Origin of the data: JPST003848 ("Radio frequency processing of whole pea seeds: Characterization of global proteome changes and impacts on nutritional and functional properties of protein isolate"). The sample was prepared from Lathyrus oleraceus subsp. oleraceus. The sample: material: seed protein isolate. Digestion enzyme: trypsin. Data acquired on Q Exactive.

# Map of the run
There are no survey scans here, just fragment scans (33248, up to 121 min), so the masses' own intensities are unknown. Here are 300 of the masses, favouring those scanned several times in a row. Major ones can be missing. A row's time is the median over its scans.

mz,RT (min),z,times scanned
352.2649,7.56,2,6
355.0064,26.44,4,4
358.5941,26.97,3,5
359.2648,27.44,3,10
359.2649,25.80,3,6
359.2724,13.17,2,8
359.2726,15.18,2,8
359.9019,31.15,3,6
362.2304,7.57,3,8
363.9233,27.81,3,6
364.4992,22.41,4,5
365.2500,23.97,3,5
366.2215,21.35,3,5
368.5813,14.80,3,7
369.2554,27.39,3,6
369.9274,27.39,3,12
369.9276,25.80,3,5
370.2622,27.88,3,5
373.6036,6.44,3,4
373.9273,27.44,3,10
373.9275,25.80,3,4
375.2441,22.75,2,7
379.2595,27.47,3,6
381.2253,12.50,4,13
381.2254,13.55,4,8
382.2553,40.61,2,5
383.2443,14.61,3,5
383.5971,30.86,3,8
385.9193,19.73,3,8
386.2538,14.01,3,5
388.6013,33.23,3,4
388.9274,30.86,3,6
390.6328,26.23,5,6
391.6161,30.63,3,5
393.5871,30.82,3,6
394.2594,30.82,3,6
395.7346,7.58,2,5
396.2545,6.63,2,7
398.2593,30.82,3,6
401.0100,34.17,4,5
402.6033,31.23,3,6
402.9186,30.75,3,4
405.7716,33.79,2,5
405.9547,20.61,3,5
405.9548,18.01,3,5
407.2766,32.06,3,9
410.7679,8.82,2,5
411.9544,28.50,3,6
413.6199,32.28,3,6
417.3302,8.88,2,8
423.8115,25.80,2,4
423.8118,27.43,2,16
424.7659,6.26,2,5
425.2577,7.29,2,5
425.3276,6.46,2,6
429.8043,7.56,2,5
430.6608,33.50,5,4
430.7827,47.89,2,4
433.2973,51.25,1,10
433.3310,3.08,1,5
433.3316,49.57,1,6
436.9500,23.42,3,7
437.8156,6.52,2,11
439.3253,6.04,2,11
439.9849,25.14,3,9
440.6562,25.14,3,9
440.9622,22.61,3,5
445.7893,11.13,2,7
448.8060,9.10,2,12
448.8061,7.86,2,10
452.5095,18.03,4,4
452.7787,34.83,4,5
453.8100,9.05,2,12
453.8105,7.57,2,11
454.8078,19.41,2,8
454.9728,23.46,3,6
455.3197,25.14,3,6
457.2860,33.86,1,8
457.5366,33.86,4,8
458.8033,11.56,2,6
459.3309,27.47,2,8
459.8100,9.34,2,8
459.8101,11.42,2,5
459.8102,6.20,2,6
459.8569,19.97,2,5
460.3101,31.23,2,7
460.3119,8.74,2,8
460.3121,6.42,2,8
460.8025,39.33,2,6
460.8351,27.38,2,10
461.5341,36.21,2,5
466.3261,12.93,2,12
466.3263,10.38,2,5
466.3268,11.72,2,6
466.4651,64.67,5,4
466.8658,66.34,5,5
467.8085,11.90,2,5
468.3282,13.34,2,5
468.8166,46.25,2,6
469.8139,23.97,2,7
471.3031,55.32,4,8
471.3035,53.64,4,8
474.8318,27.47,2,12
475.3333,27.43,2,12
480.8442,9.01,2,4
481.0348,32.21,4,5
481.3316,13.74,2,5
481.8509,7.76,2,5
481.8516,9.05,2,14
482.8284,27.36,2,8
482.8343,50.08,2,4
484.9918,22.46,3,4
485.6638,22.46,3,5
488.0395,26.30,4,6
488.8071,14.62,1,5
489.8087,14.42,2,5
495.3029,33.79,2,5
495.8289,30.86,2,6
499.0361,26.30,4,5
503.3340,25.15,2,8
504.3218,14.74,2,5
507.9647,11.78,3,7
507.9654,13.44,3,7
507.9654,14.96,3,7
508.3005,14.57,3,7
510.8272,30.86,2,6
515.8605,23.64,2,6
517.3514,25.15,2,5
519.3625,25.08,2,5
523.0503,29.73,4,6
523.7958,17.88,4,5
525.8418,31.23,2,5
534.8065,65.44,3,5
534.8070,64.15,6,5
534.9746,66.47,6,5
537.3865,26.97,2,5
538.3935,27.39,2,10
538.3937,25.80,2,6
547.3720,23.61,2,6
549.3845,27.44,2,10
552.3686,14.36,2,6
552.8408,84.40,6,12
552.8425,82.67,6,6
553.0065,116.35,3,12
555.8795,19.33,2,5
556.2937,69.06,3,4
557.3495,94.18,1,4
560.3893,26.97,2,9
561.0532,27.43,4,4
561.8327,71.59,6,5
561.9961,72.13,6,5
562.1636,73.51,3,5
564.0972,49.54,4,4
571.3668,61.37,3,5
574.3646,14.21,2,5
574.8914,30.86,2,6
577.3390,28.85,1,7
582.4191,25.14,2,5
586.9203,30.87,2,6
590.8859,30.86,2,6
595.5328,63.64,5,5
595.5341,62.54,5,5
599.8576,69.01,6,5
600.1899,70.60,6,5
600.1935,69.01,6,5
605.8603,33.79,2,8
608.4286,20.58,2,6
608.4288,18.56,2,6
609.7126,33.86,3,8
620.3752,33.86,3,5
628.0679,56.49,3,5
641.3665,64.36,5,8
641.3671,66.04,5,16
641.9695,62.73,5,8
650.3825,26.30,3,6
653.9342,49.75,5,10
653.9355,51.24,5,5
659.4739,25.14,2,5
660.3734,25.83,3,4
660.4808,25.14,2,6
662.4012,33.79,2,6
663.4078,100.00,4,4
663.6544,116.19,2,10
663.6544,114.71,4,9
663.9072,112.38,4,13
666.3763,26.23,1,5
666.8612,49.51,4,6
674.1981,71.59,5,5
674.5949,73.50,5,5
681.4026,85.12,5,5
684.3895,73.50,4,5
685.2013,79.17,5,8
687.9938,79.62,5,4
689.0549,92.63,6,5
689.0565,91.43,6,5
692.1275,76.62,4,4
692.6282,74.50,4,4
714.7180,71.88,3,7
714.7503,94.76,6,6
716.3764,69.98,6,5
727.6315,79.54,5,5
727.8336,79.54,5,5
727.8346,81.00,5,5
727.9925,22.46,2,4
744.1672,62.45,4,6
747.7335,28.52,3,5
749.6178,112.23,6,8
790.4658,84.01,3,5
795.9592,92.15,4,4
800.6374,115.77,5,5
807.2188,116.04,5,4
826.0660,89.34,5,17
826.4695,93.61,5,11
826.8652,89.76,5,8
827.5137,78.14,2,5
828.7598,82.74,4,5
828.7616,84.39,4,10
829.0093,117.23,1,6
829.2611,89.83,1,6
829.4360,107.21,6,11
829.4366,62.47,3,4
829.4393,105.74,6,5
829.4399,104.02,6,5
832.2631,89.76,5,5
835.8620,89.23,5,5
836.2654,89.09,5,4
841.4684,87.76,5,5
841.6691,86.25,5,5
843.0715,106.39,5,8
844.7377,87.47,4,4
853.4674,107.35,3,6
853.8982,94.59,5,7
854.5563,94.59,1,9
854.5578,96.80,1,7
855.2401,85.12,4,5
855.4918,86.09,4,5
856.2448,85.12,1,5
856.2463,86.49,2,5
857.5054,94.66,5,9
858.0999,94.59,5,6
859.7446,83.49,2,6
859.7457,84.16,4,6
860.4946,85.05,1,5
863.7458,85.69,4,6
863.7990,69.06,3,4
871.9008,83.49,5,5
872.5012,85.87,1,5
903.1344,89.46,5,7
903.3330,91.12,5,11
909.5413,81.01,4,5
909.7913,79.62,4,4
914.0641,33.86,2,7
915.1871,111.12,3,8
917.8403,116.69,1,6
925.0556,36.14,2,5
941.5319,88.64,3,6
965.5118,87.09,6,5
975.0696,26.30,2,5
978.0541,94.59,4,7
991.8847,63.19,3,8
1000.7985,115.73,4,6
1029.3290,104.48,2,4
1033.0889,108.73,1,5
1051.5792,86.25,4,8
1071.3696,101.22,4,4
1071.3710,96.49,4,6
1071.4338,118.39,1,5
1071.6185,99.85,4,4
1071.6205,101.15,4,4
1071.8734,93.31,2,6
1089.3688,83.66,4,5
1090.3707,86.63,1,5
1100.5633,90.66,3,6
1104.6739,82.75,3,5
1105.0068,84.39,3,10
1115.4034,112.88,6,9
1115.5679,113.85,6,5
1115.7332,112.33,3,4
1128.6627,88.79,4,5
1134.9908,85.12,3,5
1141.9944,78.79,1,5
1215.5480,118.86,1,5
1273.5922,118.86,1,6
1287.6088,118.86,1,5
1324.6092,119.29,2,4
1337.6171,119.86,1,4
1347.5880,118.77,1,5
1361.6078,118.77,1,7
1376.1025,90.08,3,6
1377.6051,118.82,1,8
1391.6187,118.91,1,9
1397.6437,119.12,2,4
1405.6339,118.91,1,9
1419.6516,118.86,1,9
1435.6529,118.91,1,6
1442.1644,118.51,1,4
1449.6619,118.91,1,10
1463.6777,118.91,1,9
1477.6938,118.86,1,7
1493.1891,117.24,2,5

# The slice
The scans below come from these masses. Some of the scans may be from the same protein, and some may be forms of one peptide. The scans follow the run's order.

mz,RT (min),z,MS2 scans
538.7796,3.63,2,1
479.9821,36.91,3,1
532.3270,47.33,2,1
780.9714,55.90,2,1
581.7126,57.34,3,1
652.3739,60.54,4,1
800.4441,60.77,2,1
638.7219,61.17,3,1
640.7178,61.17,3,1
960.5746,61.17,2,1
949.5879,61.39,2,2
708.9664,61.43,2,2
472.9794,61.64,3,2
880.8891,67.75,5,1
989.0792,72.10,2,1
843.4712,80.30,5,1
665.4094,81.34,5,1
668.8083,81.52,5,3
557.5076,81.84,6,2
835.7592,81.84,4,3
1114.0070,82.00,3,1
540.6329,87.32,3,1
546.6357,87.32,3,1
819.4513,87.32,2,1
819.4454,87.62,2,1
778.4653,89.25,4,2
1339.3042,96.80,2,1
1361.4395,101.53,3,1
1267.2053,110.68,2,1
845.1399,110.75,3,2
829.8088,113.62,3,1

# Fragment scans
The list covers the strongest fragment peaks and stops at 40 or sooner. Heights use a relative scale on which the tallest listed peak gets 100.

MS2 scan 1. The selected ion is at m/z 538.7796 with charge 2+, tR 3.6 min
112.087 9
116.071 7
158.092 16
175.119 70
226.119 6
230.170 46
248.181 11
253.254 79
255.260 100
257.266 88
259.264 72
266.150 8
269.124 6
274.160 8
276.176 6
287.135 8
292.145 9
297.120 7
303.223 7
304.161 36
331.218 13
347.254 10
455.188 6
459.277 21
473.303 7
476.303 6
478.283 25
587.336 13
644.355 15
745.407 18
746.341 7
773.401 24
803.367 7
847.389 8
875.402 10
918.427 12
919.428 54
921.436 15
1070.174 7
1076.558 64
Assignment: [+229.1629]-TQQGEER
Confidence: almost certain
Assigned peaks:
- immonium R-NH3, 112.087
- y1-NH3, 158.092
- y1, 175.119
- intact tag, 230.170
- y2-NH3, 287.135
- a1, 303.223
- y2, 304.161
- b1, 331.218
- b2, 459.277
- b3, 587.336
- b4, 644.355
- a5, 745.407
- y6, 746.341
- b5, 773.401
- parent, 1076.558

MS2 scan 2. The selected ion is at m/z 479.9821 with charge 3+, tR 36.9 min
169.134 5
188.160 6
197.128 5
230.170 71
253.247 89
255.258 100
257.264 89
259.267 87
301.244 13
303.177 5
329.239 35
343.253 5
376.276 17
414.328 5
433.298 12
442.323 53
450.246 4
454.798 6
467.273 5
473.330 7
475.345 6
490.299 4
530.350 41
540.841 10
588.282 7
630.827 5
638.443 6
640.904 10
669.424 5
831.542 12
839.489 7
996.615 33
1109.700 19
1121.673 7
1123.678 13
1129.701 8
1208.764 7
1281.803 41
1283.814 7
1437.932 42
Assignment: [+229.1629]-VIPVNRPGK[+229.1629]
Confidence: almost certain
Assigned peaks:
- intact tag, 230.170
- a1, 301.244
- b1, 329.239
- y1, 376.276
- a2, 414.328
- y2, 433.298
- b2, 442.323
- b6++, 454.798
- internal-PVNR, 467.273
- y7-NH3++, 490.299
- y3, 530.350
- b4, 638.443
- y4-NH3, 669.424
- y7, 996.615
- y8, 1109.700
- parent, 1437.932

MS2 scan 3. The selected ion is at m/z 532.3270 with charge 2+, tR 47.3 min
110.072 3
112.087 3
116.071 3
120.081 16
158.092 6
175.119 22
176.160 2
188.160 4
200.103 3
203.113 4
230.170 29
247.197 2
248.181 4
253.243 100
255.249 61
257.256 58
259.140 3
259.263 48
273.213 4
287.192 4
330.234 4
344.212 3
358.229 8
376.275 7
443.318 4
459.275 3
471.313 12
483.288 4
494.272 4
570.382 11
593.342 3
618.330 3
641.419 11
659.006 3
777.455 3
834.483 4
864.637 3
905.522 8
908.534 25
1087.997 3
Assignment: [+229.1629]-GAIVAFTR
Confidence: almost certain
Assigned peaks:
- immonium R-NH3, 112.087
- immonium F, 120.081
- y1-NH3, 158.092
- y1, 175.119
- intact tag, 230.170
- y2-NH3, 259.140
- b1, 287.192
- a2, 330.234
- b2, 358.229
- a3, 443.318
- b3, 471.313
- y4, 494.272
- b4, 570.382
- y5, 593.342
- b5, 641.419
- y7, 777.455

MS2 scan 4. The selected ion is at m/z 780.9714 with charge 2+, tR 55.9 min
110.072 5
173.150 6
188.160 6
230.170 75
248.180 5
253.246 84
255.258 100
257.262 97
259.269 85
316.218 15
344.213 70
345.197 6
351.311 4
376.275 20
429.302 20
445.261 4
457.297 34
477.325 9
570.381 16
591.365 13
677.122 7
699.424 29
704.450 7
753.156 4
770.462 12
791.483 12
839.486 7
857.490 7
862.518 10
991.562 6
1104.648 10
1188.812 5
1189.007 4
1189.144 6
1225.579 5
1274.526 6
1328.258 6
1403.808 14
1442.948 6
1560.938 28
Assignment: [+229.1629]-NILEASLNTK[+229.1629]
Confidence: almost certain
Assigned peaks:
- intact tag, 230.170
- a1, 316.218
- b1, 344.213
- y1, 376.275
- a2, 429.302
- b2, 457.297
- y2, 477.325
- b3, 570.381
- y3, 591.365
- b4, 699.424
- y4, 704.450
- b5, 770.462
- y5, 791.483
- b6-H2O, 839.486
- b6, 857.490
- y6, 862.518
- y7, 991.562
- y8, 1104.648
- parent, 1560.938

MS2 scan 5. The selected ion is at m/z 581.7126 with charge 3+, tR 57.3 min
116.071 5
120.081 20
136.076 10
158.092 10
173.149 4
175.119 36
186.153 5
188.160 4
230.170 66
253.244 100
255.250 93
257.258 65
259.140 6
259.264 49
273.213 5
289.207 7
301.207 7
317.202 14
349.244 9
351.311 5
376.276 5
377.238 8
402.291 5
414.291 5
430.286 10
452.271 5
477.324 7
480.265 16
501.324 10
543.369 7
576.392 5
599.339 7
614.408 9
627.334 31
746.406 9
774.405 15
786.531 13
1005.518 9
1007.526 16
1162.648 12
Assignment: [+229.1629]-ALSLQLVSK[+229.1629]GIR
Confidence: about even
Assigned peaks:
- y1-NH3, 158.092
- y1, 175.119
- intact tag, 230.170
- a1, 273.213
- b1, 301.207
- b2, 414.291
- b3, 501.324
- b4, 614.408

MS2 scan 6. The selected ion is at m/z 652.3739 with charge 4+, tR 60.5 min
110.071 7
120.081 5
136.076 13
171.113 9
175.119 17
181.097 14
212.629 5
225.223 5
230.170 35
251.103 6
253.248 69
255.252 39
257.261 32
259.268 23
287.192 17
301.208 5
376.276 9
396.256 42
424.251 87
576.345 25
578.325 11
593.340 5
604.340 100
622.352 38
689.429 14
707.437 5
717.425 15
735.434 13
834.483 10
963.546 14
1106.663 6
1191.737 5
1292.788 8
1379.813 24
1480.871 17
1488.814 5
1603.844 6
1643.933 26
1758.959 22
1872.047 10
Against scan 3, the neutral mass is about 1542.83 Da heavier. Shared peaks include that scan's b1, y1 and y5.
Assignment: [+229.1629]-GHPTLIDYTSTK[+229.1629]GAIVAFTR
Confidence: almost certain
Assigned peaks:
- immonium H, 110.071
- immonium F, 120.081
- immonium Y, 136.076
- internal-VA, 171.113
- y1, 175.119
- b2++, 212.629
- intact tag, 230.170
- b1, 287.192
- a2, 396.256
- b2, 424.251
- y5, 593.340
- b4-H2O, 604.340
- b4, 622.352
- a5, 707.437
- b5-H2O, 717.425
- b5, 735.434
- y8, 834.483
- b7, 963.546
- y9, 1191.737
- y10, 1292.788
- y11, 1379.813
- y12, 1480.871
- y13, 1643.933
- y14, 1758.959
- y15, 1872.047

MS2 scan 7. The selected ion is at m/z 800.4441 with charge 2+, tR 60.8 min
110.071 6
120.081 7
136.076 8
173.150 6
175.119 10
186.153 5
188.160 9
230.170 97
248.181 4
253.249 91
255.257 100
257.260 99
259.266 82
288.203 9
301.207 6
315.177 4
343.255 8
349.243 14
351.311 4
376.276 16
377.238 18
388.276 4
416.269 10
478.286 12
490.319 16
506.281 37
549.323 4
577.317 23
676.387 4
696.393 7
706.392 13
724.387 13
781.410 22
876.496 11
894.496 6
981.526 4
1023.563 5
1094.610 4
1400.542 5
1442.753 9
Assignment: [+229.1629]-FEAFGLSENK[+229.1629]
Confidence: almost certain
Assigned peaks:
- immonium F, 120.081
- intact tag, 230.170
- a1, 349.243
- y1, 376.276
- b1, 377.238
- a2, 478.286
- y2, 490.319
- b2, 506.281
- a3, 549.323
- b3, 577.317
- a4, 696.393
- y4, 706.392
- b4, 724.387
- b5, 781.410
- y6, 876.496
- b6, 894.496
- b7, 981.526
- y7, 1023.563
- y8, 1094.610

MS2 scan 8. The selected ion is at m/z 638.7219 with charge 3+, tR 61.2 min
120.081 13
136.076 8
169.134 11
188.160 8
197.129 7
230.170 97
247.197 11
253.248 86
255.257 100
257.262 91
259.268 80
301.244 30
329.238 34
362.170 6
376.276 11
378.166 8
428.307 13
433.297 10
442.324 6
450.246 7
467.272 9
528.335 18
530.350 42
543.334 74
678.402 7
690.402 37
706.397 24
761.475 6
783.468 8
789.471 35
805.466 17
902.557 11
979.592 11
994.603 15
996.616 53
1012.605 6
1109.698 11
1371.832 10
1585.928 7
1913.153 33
Compared with scan 2, the neutral mass is about 476.22 Da heavier. The peaks in common include scan 2's b1, y1, y2 and y3. Moved by the same mass: that scan's y8 to 1585.928 (y12 here).
Assignment: [+229.1629]-VVDFVIP[+15.9949]VNRPGK[+229.1629]
Confidence: about even
Assigned peaks:
- immonium F, 120.081
- intact tag, 230.170
- a1, 301.244
- b1, 329.238
- internal-VDF, 362.170
- y1, 376.276
- b2, 428.307
- y2, 433.297
- internal-VNRP, 467.272
- y3, 530.350
- b3, 543.334
- b4, 690.402
- a5, 761.475
- y5-NH3, 783.468
- b5, 789.471
- b6, 902.557
- y7, 1012.605
- y10, 1371.832
- y12, 1585.928

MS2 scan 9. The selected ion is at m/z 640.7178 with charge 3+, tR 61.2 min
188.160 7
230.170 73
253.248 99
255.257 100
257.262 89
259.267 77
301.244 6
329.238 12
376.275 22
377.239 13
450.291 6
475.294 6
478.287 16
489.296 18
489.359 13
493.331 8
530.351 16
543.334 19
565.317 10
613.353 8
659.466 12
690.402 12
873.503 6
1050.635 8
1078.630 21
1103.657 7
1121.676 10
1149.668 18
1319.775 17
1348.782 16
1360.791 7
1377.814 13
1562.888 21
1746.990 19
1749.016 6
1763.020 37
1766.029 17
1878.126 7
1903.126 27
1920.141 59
Assignment: none found

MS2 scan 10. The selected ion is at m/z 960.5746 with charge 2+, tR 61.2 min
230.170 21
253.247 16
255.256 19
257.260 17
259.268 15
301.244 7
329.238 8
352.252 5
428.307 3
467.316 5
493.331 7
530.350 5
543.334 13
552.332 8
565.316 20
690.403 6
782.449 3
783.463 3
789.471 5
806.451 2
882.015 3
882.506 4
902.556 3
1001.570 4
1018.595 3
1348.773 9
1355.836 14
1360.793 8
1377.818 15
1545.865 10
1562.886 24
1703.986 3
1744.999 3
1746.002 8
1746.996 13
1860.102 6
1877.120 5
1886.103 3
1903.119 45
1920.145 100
Assignment: unidentified

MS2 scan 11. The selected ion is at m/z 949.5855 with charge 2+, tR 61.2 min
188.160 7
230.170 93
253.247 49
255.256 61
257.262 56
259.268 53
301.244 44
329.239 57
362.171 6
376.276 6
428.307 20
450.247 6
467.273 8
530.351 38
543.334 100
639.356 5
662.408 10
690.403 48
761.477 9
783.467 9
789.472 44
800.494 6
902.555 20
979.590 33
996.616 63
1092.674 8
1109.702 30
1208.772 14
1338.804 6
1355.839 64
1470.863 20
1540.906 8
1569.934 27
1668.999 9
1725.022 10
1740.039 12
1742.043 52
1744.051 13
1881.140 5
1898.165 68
Compared with scan 2, this peptide measures about 460.23 Da heavier. Shared peaks include scan 2's b1, y1, y3, y7 and y8. Shifted by that mass: scan 2's b2 to 902.555 (b6 here).
Assignment: [+229.1629]-VVDFVIPVNRPGK[+229.1629]
Confidence: almost certain
Assigned peaks:
- intact tag, 230.170
- a1, 301.244
- b1, 329.239
- internal-VDF, 362.171
- y1, 376.276
- b2, 428.307
- internal-PVNR, 467.273
- y3, 530.351
- b3, 543.334
- a4, 662.408
- b4, 690.403
- a5, 761.477
- y5-NH3, 783.467
- b5, 789.472
- y5, 800.494
- b6, 902.555
- y7-NH3, 979.590
- y7, 996.616
- y8-NH3, 1092.674
- y8, 1109.702
- y9, 1208.772
- y10-NH3, 1338.804
- y10, 1355.839
- y11, 1470.863
- y12, 1569.934
- parent, 1898.165

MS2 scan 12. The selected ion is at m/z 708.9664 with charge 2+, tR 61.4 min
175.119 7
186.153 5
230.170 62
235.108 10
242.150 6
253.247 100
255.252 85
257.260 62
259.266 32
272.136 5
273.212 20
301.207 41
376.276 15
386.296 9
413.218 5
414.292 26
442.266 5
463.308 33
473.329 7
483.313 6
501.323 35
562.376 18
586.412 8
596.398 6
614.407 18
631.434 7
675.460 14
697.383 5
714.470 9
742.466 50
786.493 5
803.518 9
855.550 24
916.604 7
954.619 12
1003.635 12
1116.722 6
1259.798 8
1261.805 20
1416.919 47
Assignment: [+229.1629]-ALSLQLVSK[+229.1629]
Confidence: almost certain
Assigned peaks:
- intact tag, 230.170
- internal-LQ, 242.150
- a1, 273.212
- b1, 301.207
- y1, 376.276
- a2, 386.296
- b2, 414.292
- internal-LSLQ, 442.266
- y2, 463.308
- a3, 473.329
- b3-H2O, 483.313
- b3, 501.323
- y3, 562.376
- a4, 586.412
- b4-H2O, 596.398
- b4, 614.407
- y4, 675.460
- a5, 714.470
- b5, 742.466
- y5-NH3, 786.493
- y5, 803.518
- b6, 855.550
- y6, 916.604
- b7, 954.619
- y7, 1003.635
- y8, 1116.722
- parent, 1416.919

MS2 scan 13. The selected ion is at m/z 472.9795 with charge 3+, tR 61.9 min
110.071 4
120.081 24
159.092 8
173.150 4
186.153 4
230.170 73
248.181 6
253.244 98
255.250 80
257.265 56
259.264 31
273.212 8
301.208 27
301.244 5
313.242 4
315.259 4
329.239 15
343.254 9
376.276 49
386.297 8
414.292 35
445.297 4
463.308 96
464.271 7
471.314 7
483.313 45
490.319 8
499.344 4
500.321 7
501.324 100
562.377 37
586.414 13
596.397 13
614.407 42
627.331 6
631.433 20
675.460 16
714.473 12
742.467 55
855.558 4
The same neutral mass as scan 12, in a different charge state and at about the same time. Shared peaks include that scan's b3, b4, b5, b6, y1, y2, y3 and y4.
Assignment: [+229.1629]-ALSLQLVSK[+229.1629]
Confidence: almost certain
Assigned peaks:
- intact tag, 230.170
- a1, 273.212
- b1, 301.208
- y1, 376.276
- a2, 386.297
- b2, 414.292
- y2-H2O, 445.297
- y2, 463.308
- b3-H2O, 483.313
- b3, 501.324
- y3, 562.377
- a4, 586.414
- b4-H2O, 596.397
- b4, 614.407
- y4, 675.460
- a5, 714.473
- b5, 742.467
- b6, 855.558

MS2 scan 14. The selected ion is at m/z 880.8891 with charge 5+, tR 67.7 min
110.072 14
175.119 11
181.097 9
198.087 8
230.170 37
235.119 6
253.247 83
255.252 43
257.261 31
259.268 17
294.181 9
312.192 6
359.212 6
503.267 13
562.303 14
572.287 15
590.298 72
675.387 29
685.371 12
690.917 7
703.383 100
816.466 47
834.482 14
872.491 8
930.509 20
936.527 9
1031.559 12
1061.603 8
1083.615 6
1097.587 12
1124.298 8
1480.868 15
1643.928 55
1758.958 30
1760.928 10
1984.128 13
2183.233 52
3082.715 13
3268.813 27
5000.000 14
Relative to scan 6, this peptide measures about 1793.94 Da heavier. The peaks in common include that scan's y1, y8, y12, y13 and y14.
Assignment: [+229.1629]-EGSSIINTTSVNAYK[+229.1629]GHPTLIDYTSTK[+229.1629]GAIVAFTR
Confidence: highly likely
Assigned peaks:
- immonium H, 110.072
- y1, 175.119
- intact tag, 230.170
- internal-HP, 235.119
- internal-PTL-H2O, 294.181
- internal-PTL, 312.192
- b1, 359.212
- b3, 503.267
- a4, 562.303
- b4-H2O, 572.287
- b4, 590.298
- a5, 675.387
- b5-H2O, 685.371
- b5, 703.383
- b6, 816.466
- y8, 834.482
- b7, 930.509
- y15++, 936.527
- b8, 1031.559
- y12, 1480.868
- y13, 1643.928
- y14, 1758.958
- y18, 2183.233
- y24, 3082.715
- y26, 3268.813

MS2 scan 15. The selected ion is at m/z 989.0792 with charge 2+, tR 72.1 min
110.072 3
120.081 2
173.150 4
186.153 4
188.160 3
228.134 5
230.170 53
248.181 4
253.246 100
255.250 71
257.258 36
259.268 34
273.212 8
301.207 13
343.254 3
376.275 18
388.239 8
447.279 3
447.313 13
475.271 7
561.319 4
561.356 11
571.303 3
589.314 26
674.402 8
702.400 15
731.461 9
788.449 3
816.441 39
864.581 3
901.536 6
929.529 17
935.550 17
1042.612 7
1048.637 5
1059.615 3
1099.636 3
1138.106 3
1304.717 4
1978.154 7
Assignment: [+229.1629]-ASSNLNLLGFGINAK[+229.1629]
Confidence: almost certain
Assigned peaks:
- immonium F, 120.081
- intact tag, 230.170
- a1, 273.212
- b1, 301.207
- y1, 376.275
- b2, 388.239
- a3, 447.279
- y2, 447.313
- b3, 475.271
- a4, 561.319
- y3, 561.356
- b4-H2O, 571.303
- b4, 589.314
- a5, 674.402
- b5, 702.400
- y5, 731.461
- a6, 788.449
- b6, 816.441
- a7, 901.536
- b7, 929.529
- y7, 935.550
- b8, 1042.612
- y8, 1048.637
- b9, 1099.636

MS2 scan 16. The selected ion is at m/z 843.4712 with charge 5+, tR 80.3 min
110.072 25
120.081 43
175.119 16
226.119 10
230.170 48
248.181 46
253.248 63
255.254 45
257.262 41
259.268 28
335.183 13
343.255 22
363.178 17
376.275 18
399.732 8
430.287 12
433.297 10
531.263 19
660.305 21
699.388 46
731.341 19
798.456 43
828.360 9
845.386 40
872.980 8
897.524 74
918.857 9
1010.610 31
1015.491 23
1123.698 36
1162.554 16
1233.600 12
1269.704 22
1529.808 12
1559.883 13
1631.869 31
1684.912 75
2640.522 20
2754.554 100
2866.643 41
Assignment: [+229.1629]-LSPGDVVIIPAGHPVAISASSN[+0.9840]LNLLGFGINAK[+229.1629]NNQR
Confidence: less likely
Next best: [+229.1629]-LSPGDVVIIPAGHPVAISASSNLN[+0.9840]LLGFGINAK[+229.1629]NNQR (less likely); [+229.1629]-LSPGDVVIIPAGHPVAISASSNLNLLGFGIN[+0.9840]AK[+229.1629]NNQR (less likely); [+229.1629]-LSPGDVVIIPAGHPVAISASSNLNLLGFGINAK[+229.1629]NNQR selected as M+1 (less likely)
A deamidated peptide is hard to tell from a heavier isotope of the unmodified one.
Assigned peaks, assuming the first:
- immonium H, 110.072
- immonium F, 120.081
- y1, 175.119
- internal-PAG, 226.119
- intact tag, 230.170
- b1, 343.255
- internal-PAGH, 363.178
- b2, 430.287
- y4, 531.263
- b5, 699.388
- b6, 798.456
- b7, 897.524
- b8, 1010.610
- b9, 1123.698

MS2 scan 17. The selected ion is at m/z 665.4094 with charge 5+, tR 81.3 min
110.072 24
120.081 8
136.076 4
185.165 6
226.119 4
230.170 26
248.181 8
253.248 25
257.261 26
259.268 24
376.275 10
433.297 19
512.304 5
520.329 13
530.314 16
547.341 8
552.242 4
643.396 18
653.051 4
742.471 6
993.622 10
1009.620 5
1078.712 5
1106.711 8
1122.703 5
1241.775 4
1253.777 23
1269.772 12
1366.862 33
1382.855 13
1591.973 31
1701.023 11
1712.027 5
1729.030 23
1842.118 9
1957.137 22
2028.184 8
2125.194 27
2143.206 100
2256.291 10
Assignment: [+229.1629]-AK[+229.1629]PHTIFLPQHIDADLILVVLN[-17.0265]GK[+229.1629]
Confidence: about even
Assigned peaks:
- immonium H, 110.072
- immonium F, 120.081
- internal-PQ, 226.119
- intact tag, 230.170
- y1, 376.275
- y2, 433.297
- y3-H2O, 512.304
- y3, 530.314
- y4, 643.396
- b13+++, 653.051
- y5, 742.471
- b5, 993.622
- a6, 1078.712
- b6, 1106.711
- b7, 1253.777
- b8, 1366.862
- b10, 1591.973
- b11, 1729.030
- b12, 1842.118
- b13, 1957.137
- b14, 2028.184
- b15-H2O, 2125.194
- b15, 2143.206
- b16, 2256.291

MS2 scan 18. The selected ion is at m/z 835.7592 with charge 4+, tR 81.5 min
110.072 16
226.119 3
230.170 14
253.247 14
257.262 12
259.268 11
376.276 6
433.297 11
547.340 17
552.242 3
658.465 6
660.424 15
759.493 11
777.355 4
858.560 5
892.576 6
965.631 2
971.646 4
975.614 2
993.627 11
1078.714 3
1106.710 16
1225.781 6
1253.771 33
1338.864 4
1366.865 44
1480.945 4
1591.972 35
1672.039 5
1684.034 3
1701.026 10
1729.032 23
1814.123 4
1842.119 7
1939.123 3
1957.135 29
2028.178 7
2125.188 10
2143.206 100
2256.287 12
Assignment: [+229.1629]-AK[+229.1629]PHTIFLPQHIDADLILVVLNGK[+229.1629]
Confidence: almost certain
Assigned peaks:
- immonium H, 110.072
- internal-PQ, 226.119
- intact tag, 230.170
- y1, 376.276
- y2, 433.297
- y3, 547.340
- b2, 658.465
- y4, 660.424
- y5, 759.493
- y6, 858.560
- b4, 892.576
- a5, 965.631
- y7, 971.646
- b5-H2O, 975.614
- b5, 993.627
- a6, 1078.714
- b6, 1106.710
- a7, 1225.781
- b7, 1253.771
- a8, 1338.864
- b8, 1366.865
- b10, 1591.972
- a11, 1701.026
- b11, 1729.032
- a12, 1814.123
- b12, 1842.119
- b13-H2O, 1939.123
- b13, 1957.135
- b14, 2028.178
- b15-H2O, 2125.188
- b15, 2143.206
- b16, 2256.287

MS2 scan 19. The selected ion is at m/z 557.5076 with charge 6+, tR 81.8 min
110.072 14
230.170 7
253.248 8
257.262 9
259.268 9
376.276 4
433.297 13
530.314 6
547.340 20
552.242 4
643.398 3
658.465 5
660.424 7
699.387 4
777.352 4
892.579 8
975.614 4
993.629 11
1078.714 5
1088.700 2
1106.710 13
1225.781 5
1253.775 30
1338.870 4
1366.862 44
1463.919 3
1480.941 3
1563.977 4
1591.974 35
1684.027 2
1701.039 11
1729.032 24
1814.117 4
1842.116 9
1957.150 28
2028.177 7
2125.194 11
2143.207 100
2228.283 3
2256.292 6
The same neutral mass as scan 18, at another charge and at about the same time. Shared peaks include that scan's b13, b14, b15, b16, y1, y2, y3 and y4.
Assignment: [+229.1629]-AK[+229.1629]PHTIFLPQHIDADLILVVLNGK[+229.1629]
Confidence: almost certain
Assigned peaks:
- immonium H, 110.072
- intact tag, 230.170
- y1, 376.276
- y2, 433.297
- y3-NH3, 530.314
- y3, 547.340
- y4-NH3, 643.398
- b2, 658.465
- y4, 660.424
- b4, 892.579
- b5-H2O, 975.614
- b5, 993.629
- a6, 1078.714
- b6-H2O, 1088.700
- b6, 1106.710
- a7, 1225.781
- b7, 1253.775
- a8, 1338.870
- b8, 1366.862
- b9, 1463.919
- a10, 1563.977
- b10, 1591.974
- a11, 1701.039
- b11, 1729.032
- a12, 1814.117
- b12, 1842.116
- b13, 1957.150
- b14, 2028.177
- b15-H2O, 2125.194
- b15, 2143.207
- a16, 2228.283
- b16, 2256.292

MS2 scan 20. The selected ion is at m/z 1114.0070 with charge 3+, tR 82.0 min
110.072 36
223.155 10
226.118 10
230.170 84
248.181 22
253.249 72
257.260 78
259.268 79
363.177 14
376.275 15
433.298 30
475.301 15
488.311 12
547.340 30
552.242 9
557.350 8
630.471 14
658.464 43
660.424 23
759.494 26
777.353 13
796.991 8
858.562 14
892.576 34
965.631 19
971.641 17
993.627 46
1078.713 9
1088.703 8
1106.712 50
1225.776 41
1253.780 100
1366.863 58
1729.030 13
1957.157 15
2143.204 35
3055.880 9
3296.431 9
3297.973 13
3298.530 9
The same neutral mass as scan 19, in a different charge state and at about the same time. Shared peaks include that scan's b8, b11, b13, b15, y1, y2, y3 and y4.
Assignment: [+229.1629]-AK[+229.1629]PHTIFLPQHIDADLILVVLNGK[+229.1629]
Confidence: almost certain
Assigned peaks:
- immonium H, 110.072
- internal-PQ, 226.118
- intact tag, 230.170
- internal-PQH, 363.177
- y1, 376.275
- y2, 433.298
- b5-H2O++, 488.311
- y3, 547.340
- a2, 630.471
- b2, 658.464
- y4, 660.424
- y5, 759.494
- y6, 858.562
- b4, 892.576
- a5, 965.631
- y7, 971.641
- b5, 993.627
- a6, 1078.713
- b6-H2O, 1088.703
- b6, 1106.712
- a7, 1225.776
- b7, 1253.780
- b8, 1366.863
- b11, 1729.030
- b13, 1957.157
- b15, 2143.204

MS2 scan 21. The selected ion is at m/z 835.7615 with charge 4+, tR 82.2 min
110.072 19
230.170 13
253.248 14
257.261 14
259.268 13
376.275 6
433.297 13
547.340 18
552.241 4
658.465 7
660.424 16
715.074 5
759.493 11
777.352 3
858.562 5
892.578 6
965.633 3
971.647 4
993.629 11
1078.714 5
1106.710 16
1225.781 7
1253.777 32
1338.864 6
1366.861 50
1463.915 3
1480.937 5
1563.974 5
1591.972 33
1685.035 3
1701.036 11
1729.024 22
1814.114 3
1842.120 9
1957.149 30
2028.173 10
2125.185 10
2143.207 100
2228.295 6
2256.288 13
The same precursor as scan 18. The peaks in common include scan 18's b16, y1, y2, y3, y4, y5, y6 and y7.
Assignment: [+229.1629]-AK[+229.1629]PHTIFLPQHIDADLILVVLNGK[+229.1629]
Confidence: almost certain
Assigned peaks:
- immonium H, 110.072
- intact tag, 230.170
- y1, 376.275
- y2, 433.297
- y3, 547.340
- b2, 658.465
- y4, 660.424
- b15+++, 715.074
- y5, 759.493
- y6, 858.562
- b4, 892.578
- a5, 965.633
- y7, 971.647
- b5, 993.629
- a6, 1078.714
- b6, 1106.710
- a7, 1225.781
- b7, 1253.777
- a8, 1338.864
- b8, 1366.861
- b9, 1463.915
- a10, 1563.974
- b10, 1591.972
- a11, 1701.036
- b11, 1729.024
- a12, 1814.114
- b12, 1842.120
- b13, 1957.149
- b14, 2028.173
- b15-H2O, 2125.185
- b15, 2143.207
- a16, 2228.295
- b16, 2256.288

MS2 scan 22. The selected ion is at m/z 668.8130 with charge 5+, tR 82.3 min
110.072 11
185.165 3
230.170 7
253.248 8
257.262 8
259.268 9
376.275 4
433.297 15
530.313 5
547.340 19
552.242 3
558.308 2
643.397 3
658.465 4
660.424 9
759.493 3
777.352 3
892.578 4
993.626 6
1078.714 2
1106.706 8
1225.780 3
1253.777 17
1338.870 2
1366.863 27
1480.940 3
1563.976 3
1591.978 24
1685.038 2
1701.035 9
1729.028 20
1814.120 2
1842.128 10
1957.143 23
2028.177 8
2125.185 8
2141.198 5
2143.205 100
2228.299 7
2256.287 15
Same neutral mass as scan 21, at another charge and at about the same time. Recurring here: scan 21's b14, b15, b16, y1, y2, y3, y4 and y5.
Assignment: [+229.1629]-AK[+229.1629]PHTIFLPQHIDADLILVVLNGK[+229.1629]
Confidence: almost certain
Assigned peaks:
- immonium H, 110.072
- intact tag, 230.170
- y1, 376.275
- y2, 433.297
- y3-NH3, 530.313
- y3, 547.340
- y4-NH3, 643.397
- b2, 658.465
- y4, 660.424
- y5, 759.493
- b4, 892.578
- b5, 993.626
- a6, 1078.714
- b6, 1106.706
- a7, 1225.780
- b7, 1253.777
- a8, 1338.870
- b8, 1366.863
- a10, 1563.976
- b10, 1591.978
- a11, 1701.035
- b11, 1729.028
- a12, 1814.120
- b12, 1842.128
- b13, 1957.143
- b14, 2028.177
- b15-H2O, 2125.185
- b15, 2143.205
- a16, 2228.299
- b16, 2256.287

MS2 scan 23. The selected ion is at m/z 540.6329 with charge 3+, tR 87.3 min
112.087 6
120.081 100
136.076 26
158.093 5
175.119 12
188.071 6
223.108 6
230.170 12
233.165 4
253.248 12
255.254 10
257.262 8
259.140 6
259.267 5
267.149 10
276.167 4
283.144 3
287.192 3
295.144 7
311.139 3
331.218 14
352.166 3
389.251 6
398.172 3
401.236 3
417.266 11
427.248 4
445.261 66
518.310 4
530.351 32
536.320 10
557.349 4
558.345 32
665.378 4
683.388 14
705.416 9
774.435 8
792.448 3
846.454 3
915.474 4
Assignment: [+229.1629]-TNIFS[-18.0106]YFFLTR
Confidence: highly likely
Assigned peaks:
- immonium R-NH3, 112.087
- immonium F, 120.081
- immonium Y, 136.076
- y1-NH3, 158.093
- y1, 175.119
- intact tag, 230.170
- y2-NH3, 259.140
- internal-FF-CO, 267.149
- y2, 276.167
- internal-YF-CO, 283.144
- internal-FF, 295.144
- internal-YF, 311.139
- b1, 331.218
- y3, 389.251
- a2, 417.266
- b2-H2O, 427.248
- b2, 445.261
- y4-H2O, 518.310
- a3, 530.351
- y4, 536.320
- b3, 558.345
- y5-H2O, 665.378
- y5, 683.388
- b4, 705.416
- b5, 774.435
- y6, 846.454
- y7, 915.474

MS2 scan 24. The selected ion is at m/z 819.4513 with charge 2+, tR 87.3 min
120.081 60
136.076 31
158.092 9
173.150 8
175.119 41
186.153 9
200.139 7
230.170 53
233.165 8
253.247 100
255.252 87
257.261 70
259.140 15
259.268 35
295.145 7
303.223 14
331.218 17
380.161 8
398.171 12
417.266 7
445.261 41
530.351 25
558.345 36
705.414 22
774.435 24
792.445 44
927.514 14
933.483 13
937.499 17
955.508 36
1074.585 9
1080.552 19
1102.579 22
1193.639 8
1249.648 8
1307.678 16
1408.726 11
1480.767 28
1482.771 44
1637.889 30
Compared with scan 23, this peptide measures about 18.01 Da heavier. Shared peaks include scan 23's b1, b2, b3, b4 and y1. Moved by the same mass: that scan's b5 to 792.445, y7 to 933.483.
Assignment: [+229.1629]-TNIFSYFFLTR
Confidence: almost certain
Assigned peaks:
- immonium F, 120.081
- immonium Y, 136.076
- y1-NH3, 158.092
- y1, 175.119
- intact tag, 230.170
- y2-NH3, 259.140
- internal-FF, 295.145
- a1, 303.223
- b1, 331.218
- internal-FSY-H2O, 380.161
- internal-FSY, 398.171
- a2, 417.266
- b2, 445.261
- a3, 530.351
- b3, 558.345
- b4, 705.414
- b5-H2O, 774.435
- b5, 792.445
- a6, 927.514
- y7, 933.483
- b6-H2O, 937.499
- b6, 955.508
- a7, 1074.585
- y8, 1080.552
- b7, 1102.579
- y9, 1193.639
- b8, 1249.648
- y10, 1307.678
- parent, 1637.889

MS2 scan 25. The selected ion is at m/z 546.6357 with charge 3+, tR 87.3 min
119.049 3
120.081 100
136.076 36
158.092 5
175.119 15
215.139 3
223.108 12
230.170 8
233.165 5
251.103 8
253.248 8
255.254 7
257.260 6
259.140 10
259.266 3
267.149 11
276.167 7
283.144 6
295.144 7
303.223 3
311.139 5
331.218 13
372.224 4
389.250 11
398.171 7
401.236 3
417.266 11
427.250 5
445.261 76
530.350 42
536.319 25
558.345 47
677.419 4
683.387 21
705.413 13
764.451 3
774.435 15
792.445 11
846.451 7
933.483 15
The same neutral mass as scan 24, at another charge and at about the same time. Shared peaks include scan 24's b1, b2, b3, b4, b5, y1 and y7.
Assignment: [+229.1629]-TNIFSYFFLTR
Confidence: almost certain
Assigned peaks:
- immonium F, 120.081
- immonium Y, 136.076
- y1-NH3, 158.092
- y1, 175.119
- internal-LT, 215.139
- internal-SY-CO, 223.108
- intact tag, 230.170
- internal-SY, 251.103
- y2-NH3, 259.140
- internal-FF-CO, 267.149
- y2, 276.167
- internal-YF-CO, 283.144
- internal-FF, 295.144
- a1, 303.223
- internal-YF, 311.139
- b1, 331.218
- y3-NH3, 372.224
- y3, 389.250
- internal-FSY, 398.171
- a2, 417.266
- b2-H2O, 427.250
- b2, 445.261
- a3, 530.350
- y4, 536.319
- b3, 558.345
- a4, 677.419
- y5, 683.387
- b4, 705.413
- a5, 764.451
- b5-H2O, 774.435
- b5, 792.445
- y6, 846.451
- y7, 933.483

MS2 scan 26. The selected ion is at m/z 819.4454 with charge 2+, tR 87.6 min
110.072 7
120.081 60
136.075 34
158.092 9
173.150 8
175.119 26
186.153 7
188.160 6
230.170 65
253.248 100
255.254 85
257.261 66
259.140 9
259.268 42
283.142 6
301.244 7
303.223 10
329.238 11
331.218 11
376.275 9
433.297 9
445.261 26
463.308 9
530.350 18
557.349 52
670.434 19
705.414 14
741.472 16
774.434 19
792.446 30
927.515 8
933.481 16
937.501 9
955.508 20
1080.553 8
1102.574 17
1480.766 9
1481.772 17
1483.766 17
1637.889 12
Same neutral mass as scan 25, at another charge and at about the same time. The peaks in common include scan 25's b1, b2, b4, b5, y1 and y7.
Assignment: [+229.1629]-TNIFSYFFLTR
Confidence: almost certain
Assigned peaks:
- immonium F, 120.081
- immonium Y, 136.075
- y1-NH3, 158.092
- y1, 175.119
- intact tag, 230.170
- y2-NH3, 259.140
- a1, 303.223
- b1, 331.218
- b2, 445.261
- a3, 530.350
- b4, 705.414
- b5-H2O, 774.434
- b5, 792.446
- a6, 927.515
- y7, 933.481
- b6-H2O, 937.501
- b6, 955.508
- y8, 1080.553
- b7, 1102.574
- parent, 1637.889

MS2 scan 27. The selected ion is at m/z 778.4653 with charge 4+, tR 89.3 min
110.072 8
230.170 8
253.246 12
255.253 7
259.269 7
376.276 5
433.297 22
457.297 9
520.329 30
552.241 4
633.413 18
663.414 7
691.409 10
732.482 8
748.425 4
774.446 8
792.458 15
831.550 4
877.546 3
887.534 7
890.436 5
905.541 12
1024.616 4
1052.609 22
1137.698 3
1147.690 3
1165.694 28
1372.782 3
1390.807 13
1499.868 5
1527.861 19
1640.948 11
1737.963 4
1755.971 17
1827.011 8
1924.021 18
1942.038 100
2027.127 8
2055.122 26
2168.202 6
Compared with scan 20, the neutral mass is about 229.17 Da lighter. Recurring here: that scan's y1 and y2. Moved by the same mass: scan 20's b4 to 663.414, b6 to 877.546, b7 to 1024.616, b8 to 1137.698, b11 to 1499.868.
Assignment: AK[+229.1629]PHTIFLPQHIDADLILVVLNGK[+229.1629]
Confidence: highly likely
Assigned peaks:
- immonium H, 110.072
- intact tag, 230.170
- y1, 376.276
- y2, 433.297
- b4, 663.414
- b6, 877.546
- b7, 1024.616
- b8, 1137.698
- y19-NH3++, 1165.694
- b11, 1499.868
- b16, 2027.127

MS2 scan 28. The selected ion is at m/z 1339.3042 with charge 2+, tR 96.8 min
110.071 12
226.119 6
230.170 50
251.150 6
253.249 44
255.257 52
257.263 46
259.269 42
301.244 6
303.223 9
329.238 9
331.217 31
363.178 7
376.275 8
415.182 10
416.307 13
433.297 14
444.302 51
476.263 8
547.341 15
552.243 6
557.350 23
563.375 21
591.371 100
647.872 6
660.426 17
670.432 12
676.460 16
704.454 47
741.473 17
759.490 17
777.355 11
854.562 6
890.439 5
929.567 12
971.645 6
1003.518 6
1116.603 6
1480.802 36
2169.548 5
Relative to scan 27, the neutral mass is about 433.24 Da lighter. Shared peaks include that scan's y1 and y2. Shifted by that mass: that scan's b6 to 444.302 (b2 here), b7 to 591.371 (b3 here), b8 to 704.454 (b4 here).
Assignment: [+229.1629]-TIFLPQHIDADLILVVLNGK[+229.1629]
Confidence: almost certain
Assigned peaks:
- immonium H, 110.071
- internal-PQ, 226.119
- intact tag, 230.170
- internal-HI, 251.150
- a1, 303.223
- b1, 331.217
- internal-PQH, 363.178
- y1, 376.275
- internal-IDAD, 415.182
- a2, 416.307
- y2, 433.297
- b2, 444.302
- internal-LPQH, 476.263
- y3, 547.341
- a3, 563.375
- b3, 591.371
- y4, 660.426
- a4, 676.460
- b4, 704.454
- y5, 759.490
- b6, 929.567
- y7, 971.645
- b11, 1480.802

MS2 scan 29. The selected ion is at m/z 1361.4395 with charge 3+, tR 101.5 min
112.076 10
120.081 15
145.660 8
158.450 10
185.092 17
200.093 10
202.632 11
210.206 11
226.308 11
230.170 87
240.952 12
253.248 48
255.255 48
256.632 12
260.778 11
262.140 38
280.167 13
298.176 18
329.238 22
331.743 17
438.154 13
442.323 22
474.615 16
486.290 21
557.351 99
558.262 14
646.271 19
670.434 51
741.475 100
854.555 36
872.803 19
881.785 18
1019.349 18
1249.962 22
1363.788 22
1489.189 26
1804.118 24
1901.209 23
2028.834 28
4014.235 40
Assignment: no confident match

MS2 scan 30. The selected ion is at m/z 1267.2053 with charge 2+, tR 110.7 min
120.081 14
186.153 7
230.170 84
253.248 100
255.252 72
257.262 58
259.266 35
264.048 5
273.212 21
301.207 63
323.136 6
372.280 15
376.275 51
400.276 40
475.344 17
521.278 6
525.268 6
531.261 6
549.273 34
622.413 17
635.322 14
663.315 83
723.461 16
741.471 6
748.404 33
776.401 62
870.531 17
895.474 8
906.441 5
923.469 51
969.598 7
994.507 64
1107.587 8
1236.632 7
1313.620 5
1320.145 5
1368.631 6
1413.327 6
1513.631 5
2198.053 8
Assignment: [+229.1629]-AVC[+45.9877]NLFALEGATVVFTFVK[+229.1629]
Confidence: highly likely
Assigned peaks:
- immonium F, 120.081
- intact tag, 230.170
- internal-C[+45.9877]N, 264.048
- a1, 273.212
- b1, 301.207
- a2, 372.280
- y1, 376.275
- b2, 400.276
- y2, 475.344
- a3, 521.278
- b3-H2O, 531.261
- b3, 549.273
- y3, 622.413
- a4, 635.322
- b4, 663.315
- y4, 723.461
- a5, 748.404
- b5, 776.401
- y5, 870.531
- a6, 895.474
- b6-NH3, 906.441
- b6, 923.469
- y6, 969.598
- b7, 994.507
- b8, 1107.587
- b9, 1236.632

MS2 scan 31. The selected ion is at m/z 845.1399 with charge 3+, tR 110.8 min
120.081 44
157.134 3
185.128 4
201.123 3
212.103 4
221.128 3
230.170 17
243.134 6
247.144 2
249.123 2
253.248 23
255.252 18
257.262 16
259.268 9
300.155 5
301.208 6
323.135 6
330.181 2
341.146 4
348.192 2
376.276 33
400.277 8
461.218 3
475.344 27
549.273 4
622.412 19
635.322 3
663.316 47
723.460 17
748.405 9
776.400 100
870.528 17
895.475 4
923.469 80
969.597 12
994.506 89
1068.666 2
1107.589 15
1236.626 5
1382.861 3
The same neutral mass as scan 30, at another charge and at about the same time. Recurring here: scan 30's b8, b9, y1, y2, y3, y4, y5 and y6.
Assignment: [+229.1629]-AVC[+45.9877]NLFALEGATVVFTFVK[+229.1629]
Confidence: highly likely
Assigned peaks:
- immonium F, 120.081
- internal-AL-CO, 157.134
- internal-AL, 185.128
- internal-TV, 201.123
- internal-FT-CO, 221.128
- intact tag, 230.170
- internal-LE, 243.134
- internal-VF, 247.144
- internal-FT, 249.123
- internal-LEG, 300.155
- b1, 301.208
- internal-VFT-H2O, 330.181
- internal-VFT, 348.192
- y1, 376.276
- b2, 400.277
- y2, 475.344
- b3, 549.273
- y3, 622.412
- a4, 635.322
- b4, 663.316
- y4, 723.460
- a5, 748.405
- b5, 776.400
- y5, 870.528
- a6, 895.475
- b6, 923.469
- y6, 969.597
- b7, 994.506
- y7, 1068.666
- b8, 1107.589
- b9, 1236.626

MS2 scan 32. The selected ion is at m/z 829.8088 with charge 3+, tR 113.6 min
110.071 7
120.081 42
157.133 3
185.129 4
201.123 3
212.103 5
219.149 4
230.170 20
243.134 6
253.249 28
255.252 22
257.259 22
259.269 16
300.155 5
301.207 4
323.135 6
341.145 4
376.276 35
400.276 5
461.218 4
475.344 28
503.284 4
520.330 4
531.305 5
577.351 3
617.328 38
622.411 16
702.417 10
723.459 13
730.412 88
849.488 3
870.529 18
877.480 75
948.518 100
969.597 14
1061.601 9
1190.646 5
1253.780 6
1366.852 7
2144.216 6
Compared with scan 30, this peptide measures about 45.99 Da lighter. The peaks in common include scan 30's b1, b2, y1, y2, y3, y4, y5 and y6. Shifted by that mass: scan 30's b3 to 503.284, b4 to 617.328, b5 to 730.412, b6 to 877.480, b7 to 948.518.
Assignment: [+229.1629]-AVCNLFALEGATVVFTFVK[+229.1629]
Confidence: highly likely
Assigned peaks:
- immonium F, 120.081
- internal-AL-CO, 157.133
- internal-AL, 185.129
- internal-TV, 201.123
- intact tag, 230.170
- internal-LE, 243.134
- internal-LEG, 300.155
- b1, 301.207
- y1, 376.276
- b2, 400.276
- y2, 475.344
- b3, 503.284
- b4, 617.328
- y3, 622.411
- a5, 702.417
- y4, 723.459
- b5, 730.412
- a6, 849.488
- y5, 870.529
- b6, 877.480
- b7, 948.518
- y6, 969.597
- b8, 1061.601
- b9, 1190.646

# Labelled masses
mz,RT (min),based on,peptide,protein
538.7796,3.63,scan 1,[+229.1629]-TQQGEER,CVCA
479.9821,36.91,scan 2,[+229.1629]-VIPVNRPGK[+229.1629],CVCA
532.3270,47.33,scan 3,[+229.1629]-GAIVAFTR,NADPH-dependent aldehyde reductase 1 (A0A9D4XPH4)
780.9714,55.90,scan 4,[+229.1629]-NILEASLNTK[+229.1629],CVCA
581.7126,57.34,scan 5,[+229.1629]-ALSLQLVSK[+229.1629]GIR (uncertain),"NADPH-dependent aldehyde reductase 1 (A0A9D4XPH4), if the peptide is right"
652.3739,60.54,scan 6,[+229.1629]-GHPTLIDYTSTK[+229.1629]GAIVAFTR,NADPH-dependent aldehyde reductase 1 (A0A9D4XPH4)
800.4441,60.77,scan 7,[+229.1629]-FEAFGLSENK[+229.1629],CVCA
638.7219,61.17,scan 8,[+229.1629]-VVDFVIP[+15.9949]VNRPGK[+229.1629] (uncertain),"CVCA, if the peptide is right"
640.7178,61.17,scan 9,unknown,-
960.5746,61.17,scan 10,unknown,-
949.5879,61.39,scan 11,[+229.1629]-VVDFVIPVNRPGK[+229.1629],CVCA
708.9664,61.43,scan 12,[+229.1629]-ALSLQLVSK[+229.1629],NADPH-dependent aldehyde reductase 1 (A0A9D4XPH4)
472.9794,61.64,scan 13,[+229.1629]-ALSLQLVSK[+229.1629],NADPH-dependent aldehyde reductase 1 (A0A9D4XPH4)
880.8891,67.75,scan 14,[+229.1629]-EGSSIINTTSVNAYK[+229.1629]GHPTLIDYTSTK[+229.1629]GAIVAFTR,NADPH-dependent aldehyde reductase 1 (A0A9D4XPH4)
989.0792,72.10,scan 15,[+229.1629]-ASSNLNLLGFGINAK[+229.1629],CVCA
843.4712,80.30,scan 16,[+229.1629]-LSPGDVVIIPAGHPVAISASSN[+0.9840]LNLLGFGINAK[+229.1629]NNQR (uncertain),CVCA
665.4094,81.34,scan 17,[+229.1629]-AK[+229.1629]PHTIFLPQHIDADLILVVLN[-17.0265]GK[+229.1629] (only a guess),"CVCA, if the peptide is right"
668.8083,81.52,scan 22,[+229.1629]-AK[+229.1629]PHTIFLPQHIDADLILVVLNGK[+229.1629],CVCA
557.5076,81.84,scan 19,[+229.1629]-AK[+229.1629]PHTIFLPQHIDADLILVVLNGK[+229.1629],CVCA
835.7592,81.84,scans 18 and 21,[+229.1629]-AK[+229.1629]PHTIFLPQHIDADLILVVLNGK[+229.1629],CVCA
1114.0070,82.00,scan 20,[+229.1629]-AK[+229.1629]PHTIFLPQHIDADLILVVLNGK[+229.1629],CVCA
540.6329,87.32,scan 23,[+229.1629]-TNIFS[-18.0106]YFFLTR,NADPH-dependent aldehyde reductase 1 (A0A9D4XPH4)
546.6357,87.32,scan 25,[+229.1629]-TNIFSYFFLTR,NADPH-dependent aldehyde reductase 1 (A0A9D4XPH4)
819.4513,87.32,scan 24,[+229.1629]-TNIFSYFFLTR,NADPH-dependent aldehyde reductase 1 (A0A9D4XPH4)
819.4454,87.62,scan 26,[+229.1629]-TNIFSYFFLTR,NADPH-dependent aldehyde reductase 1 (A0A9D4XPH4)
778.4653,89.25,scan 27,AK[+229.1629]PHTIFLPQHIDADLILVVLNGK[+229.1629],CVCA
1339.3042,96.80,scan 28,[+229.1629]-TIFLPQHIDADLILVVLNGK[+229.1629],CVCA
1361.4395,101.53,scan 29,unknown,-
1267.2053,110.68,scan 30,[+229.1629]-AVC[+45.9877]NLFALEGATVVFTFVK[+229.1629],NADPH-dependent aldehyde reductase 1 (A0A9D4XPH4)
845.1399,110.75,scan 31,[+229.1629]-AVC[+45.9877]NLFALEGATVVFTFVK[+229.1629],NADPH-dependent aldehyde reductase 1 (A0A9D4XPH4)
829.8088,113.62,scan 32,[+229.1629]-AVCNLFALEGATVVFTFVK[+229.1629],NADPH-dependent aldehyde reductase 1 (A0A9D4XPH4)

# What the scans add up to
- Scans 1, 2, 4, 7, 11, 15, 16, 18, 19, 20, 21, 22, 27 and 28: 9 peptides of Convicilin (CVCA, P13915). These scans cover residues 199-222, 265-287, 297-306, 331-337 and 466-502 of its 571 residues. Scans 8 and 17 may belong here too.
- Scans 3, 6, 12, 13, 14, 23, 24, 25, 26, 30, 31 and 32: 6 peptides of NADPH-dependent aldehyde reductase 1 (KIW84_030484, A0A9D4XPH4). These scans cover residues 57-75, 157-167 and 175-218 of its 293 residues. Scan 5 may belong here too.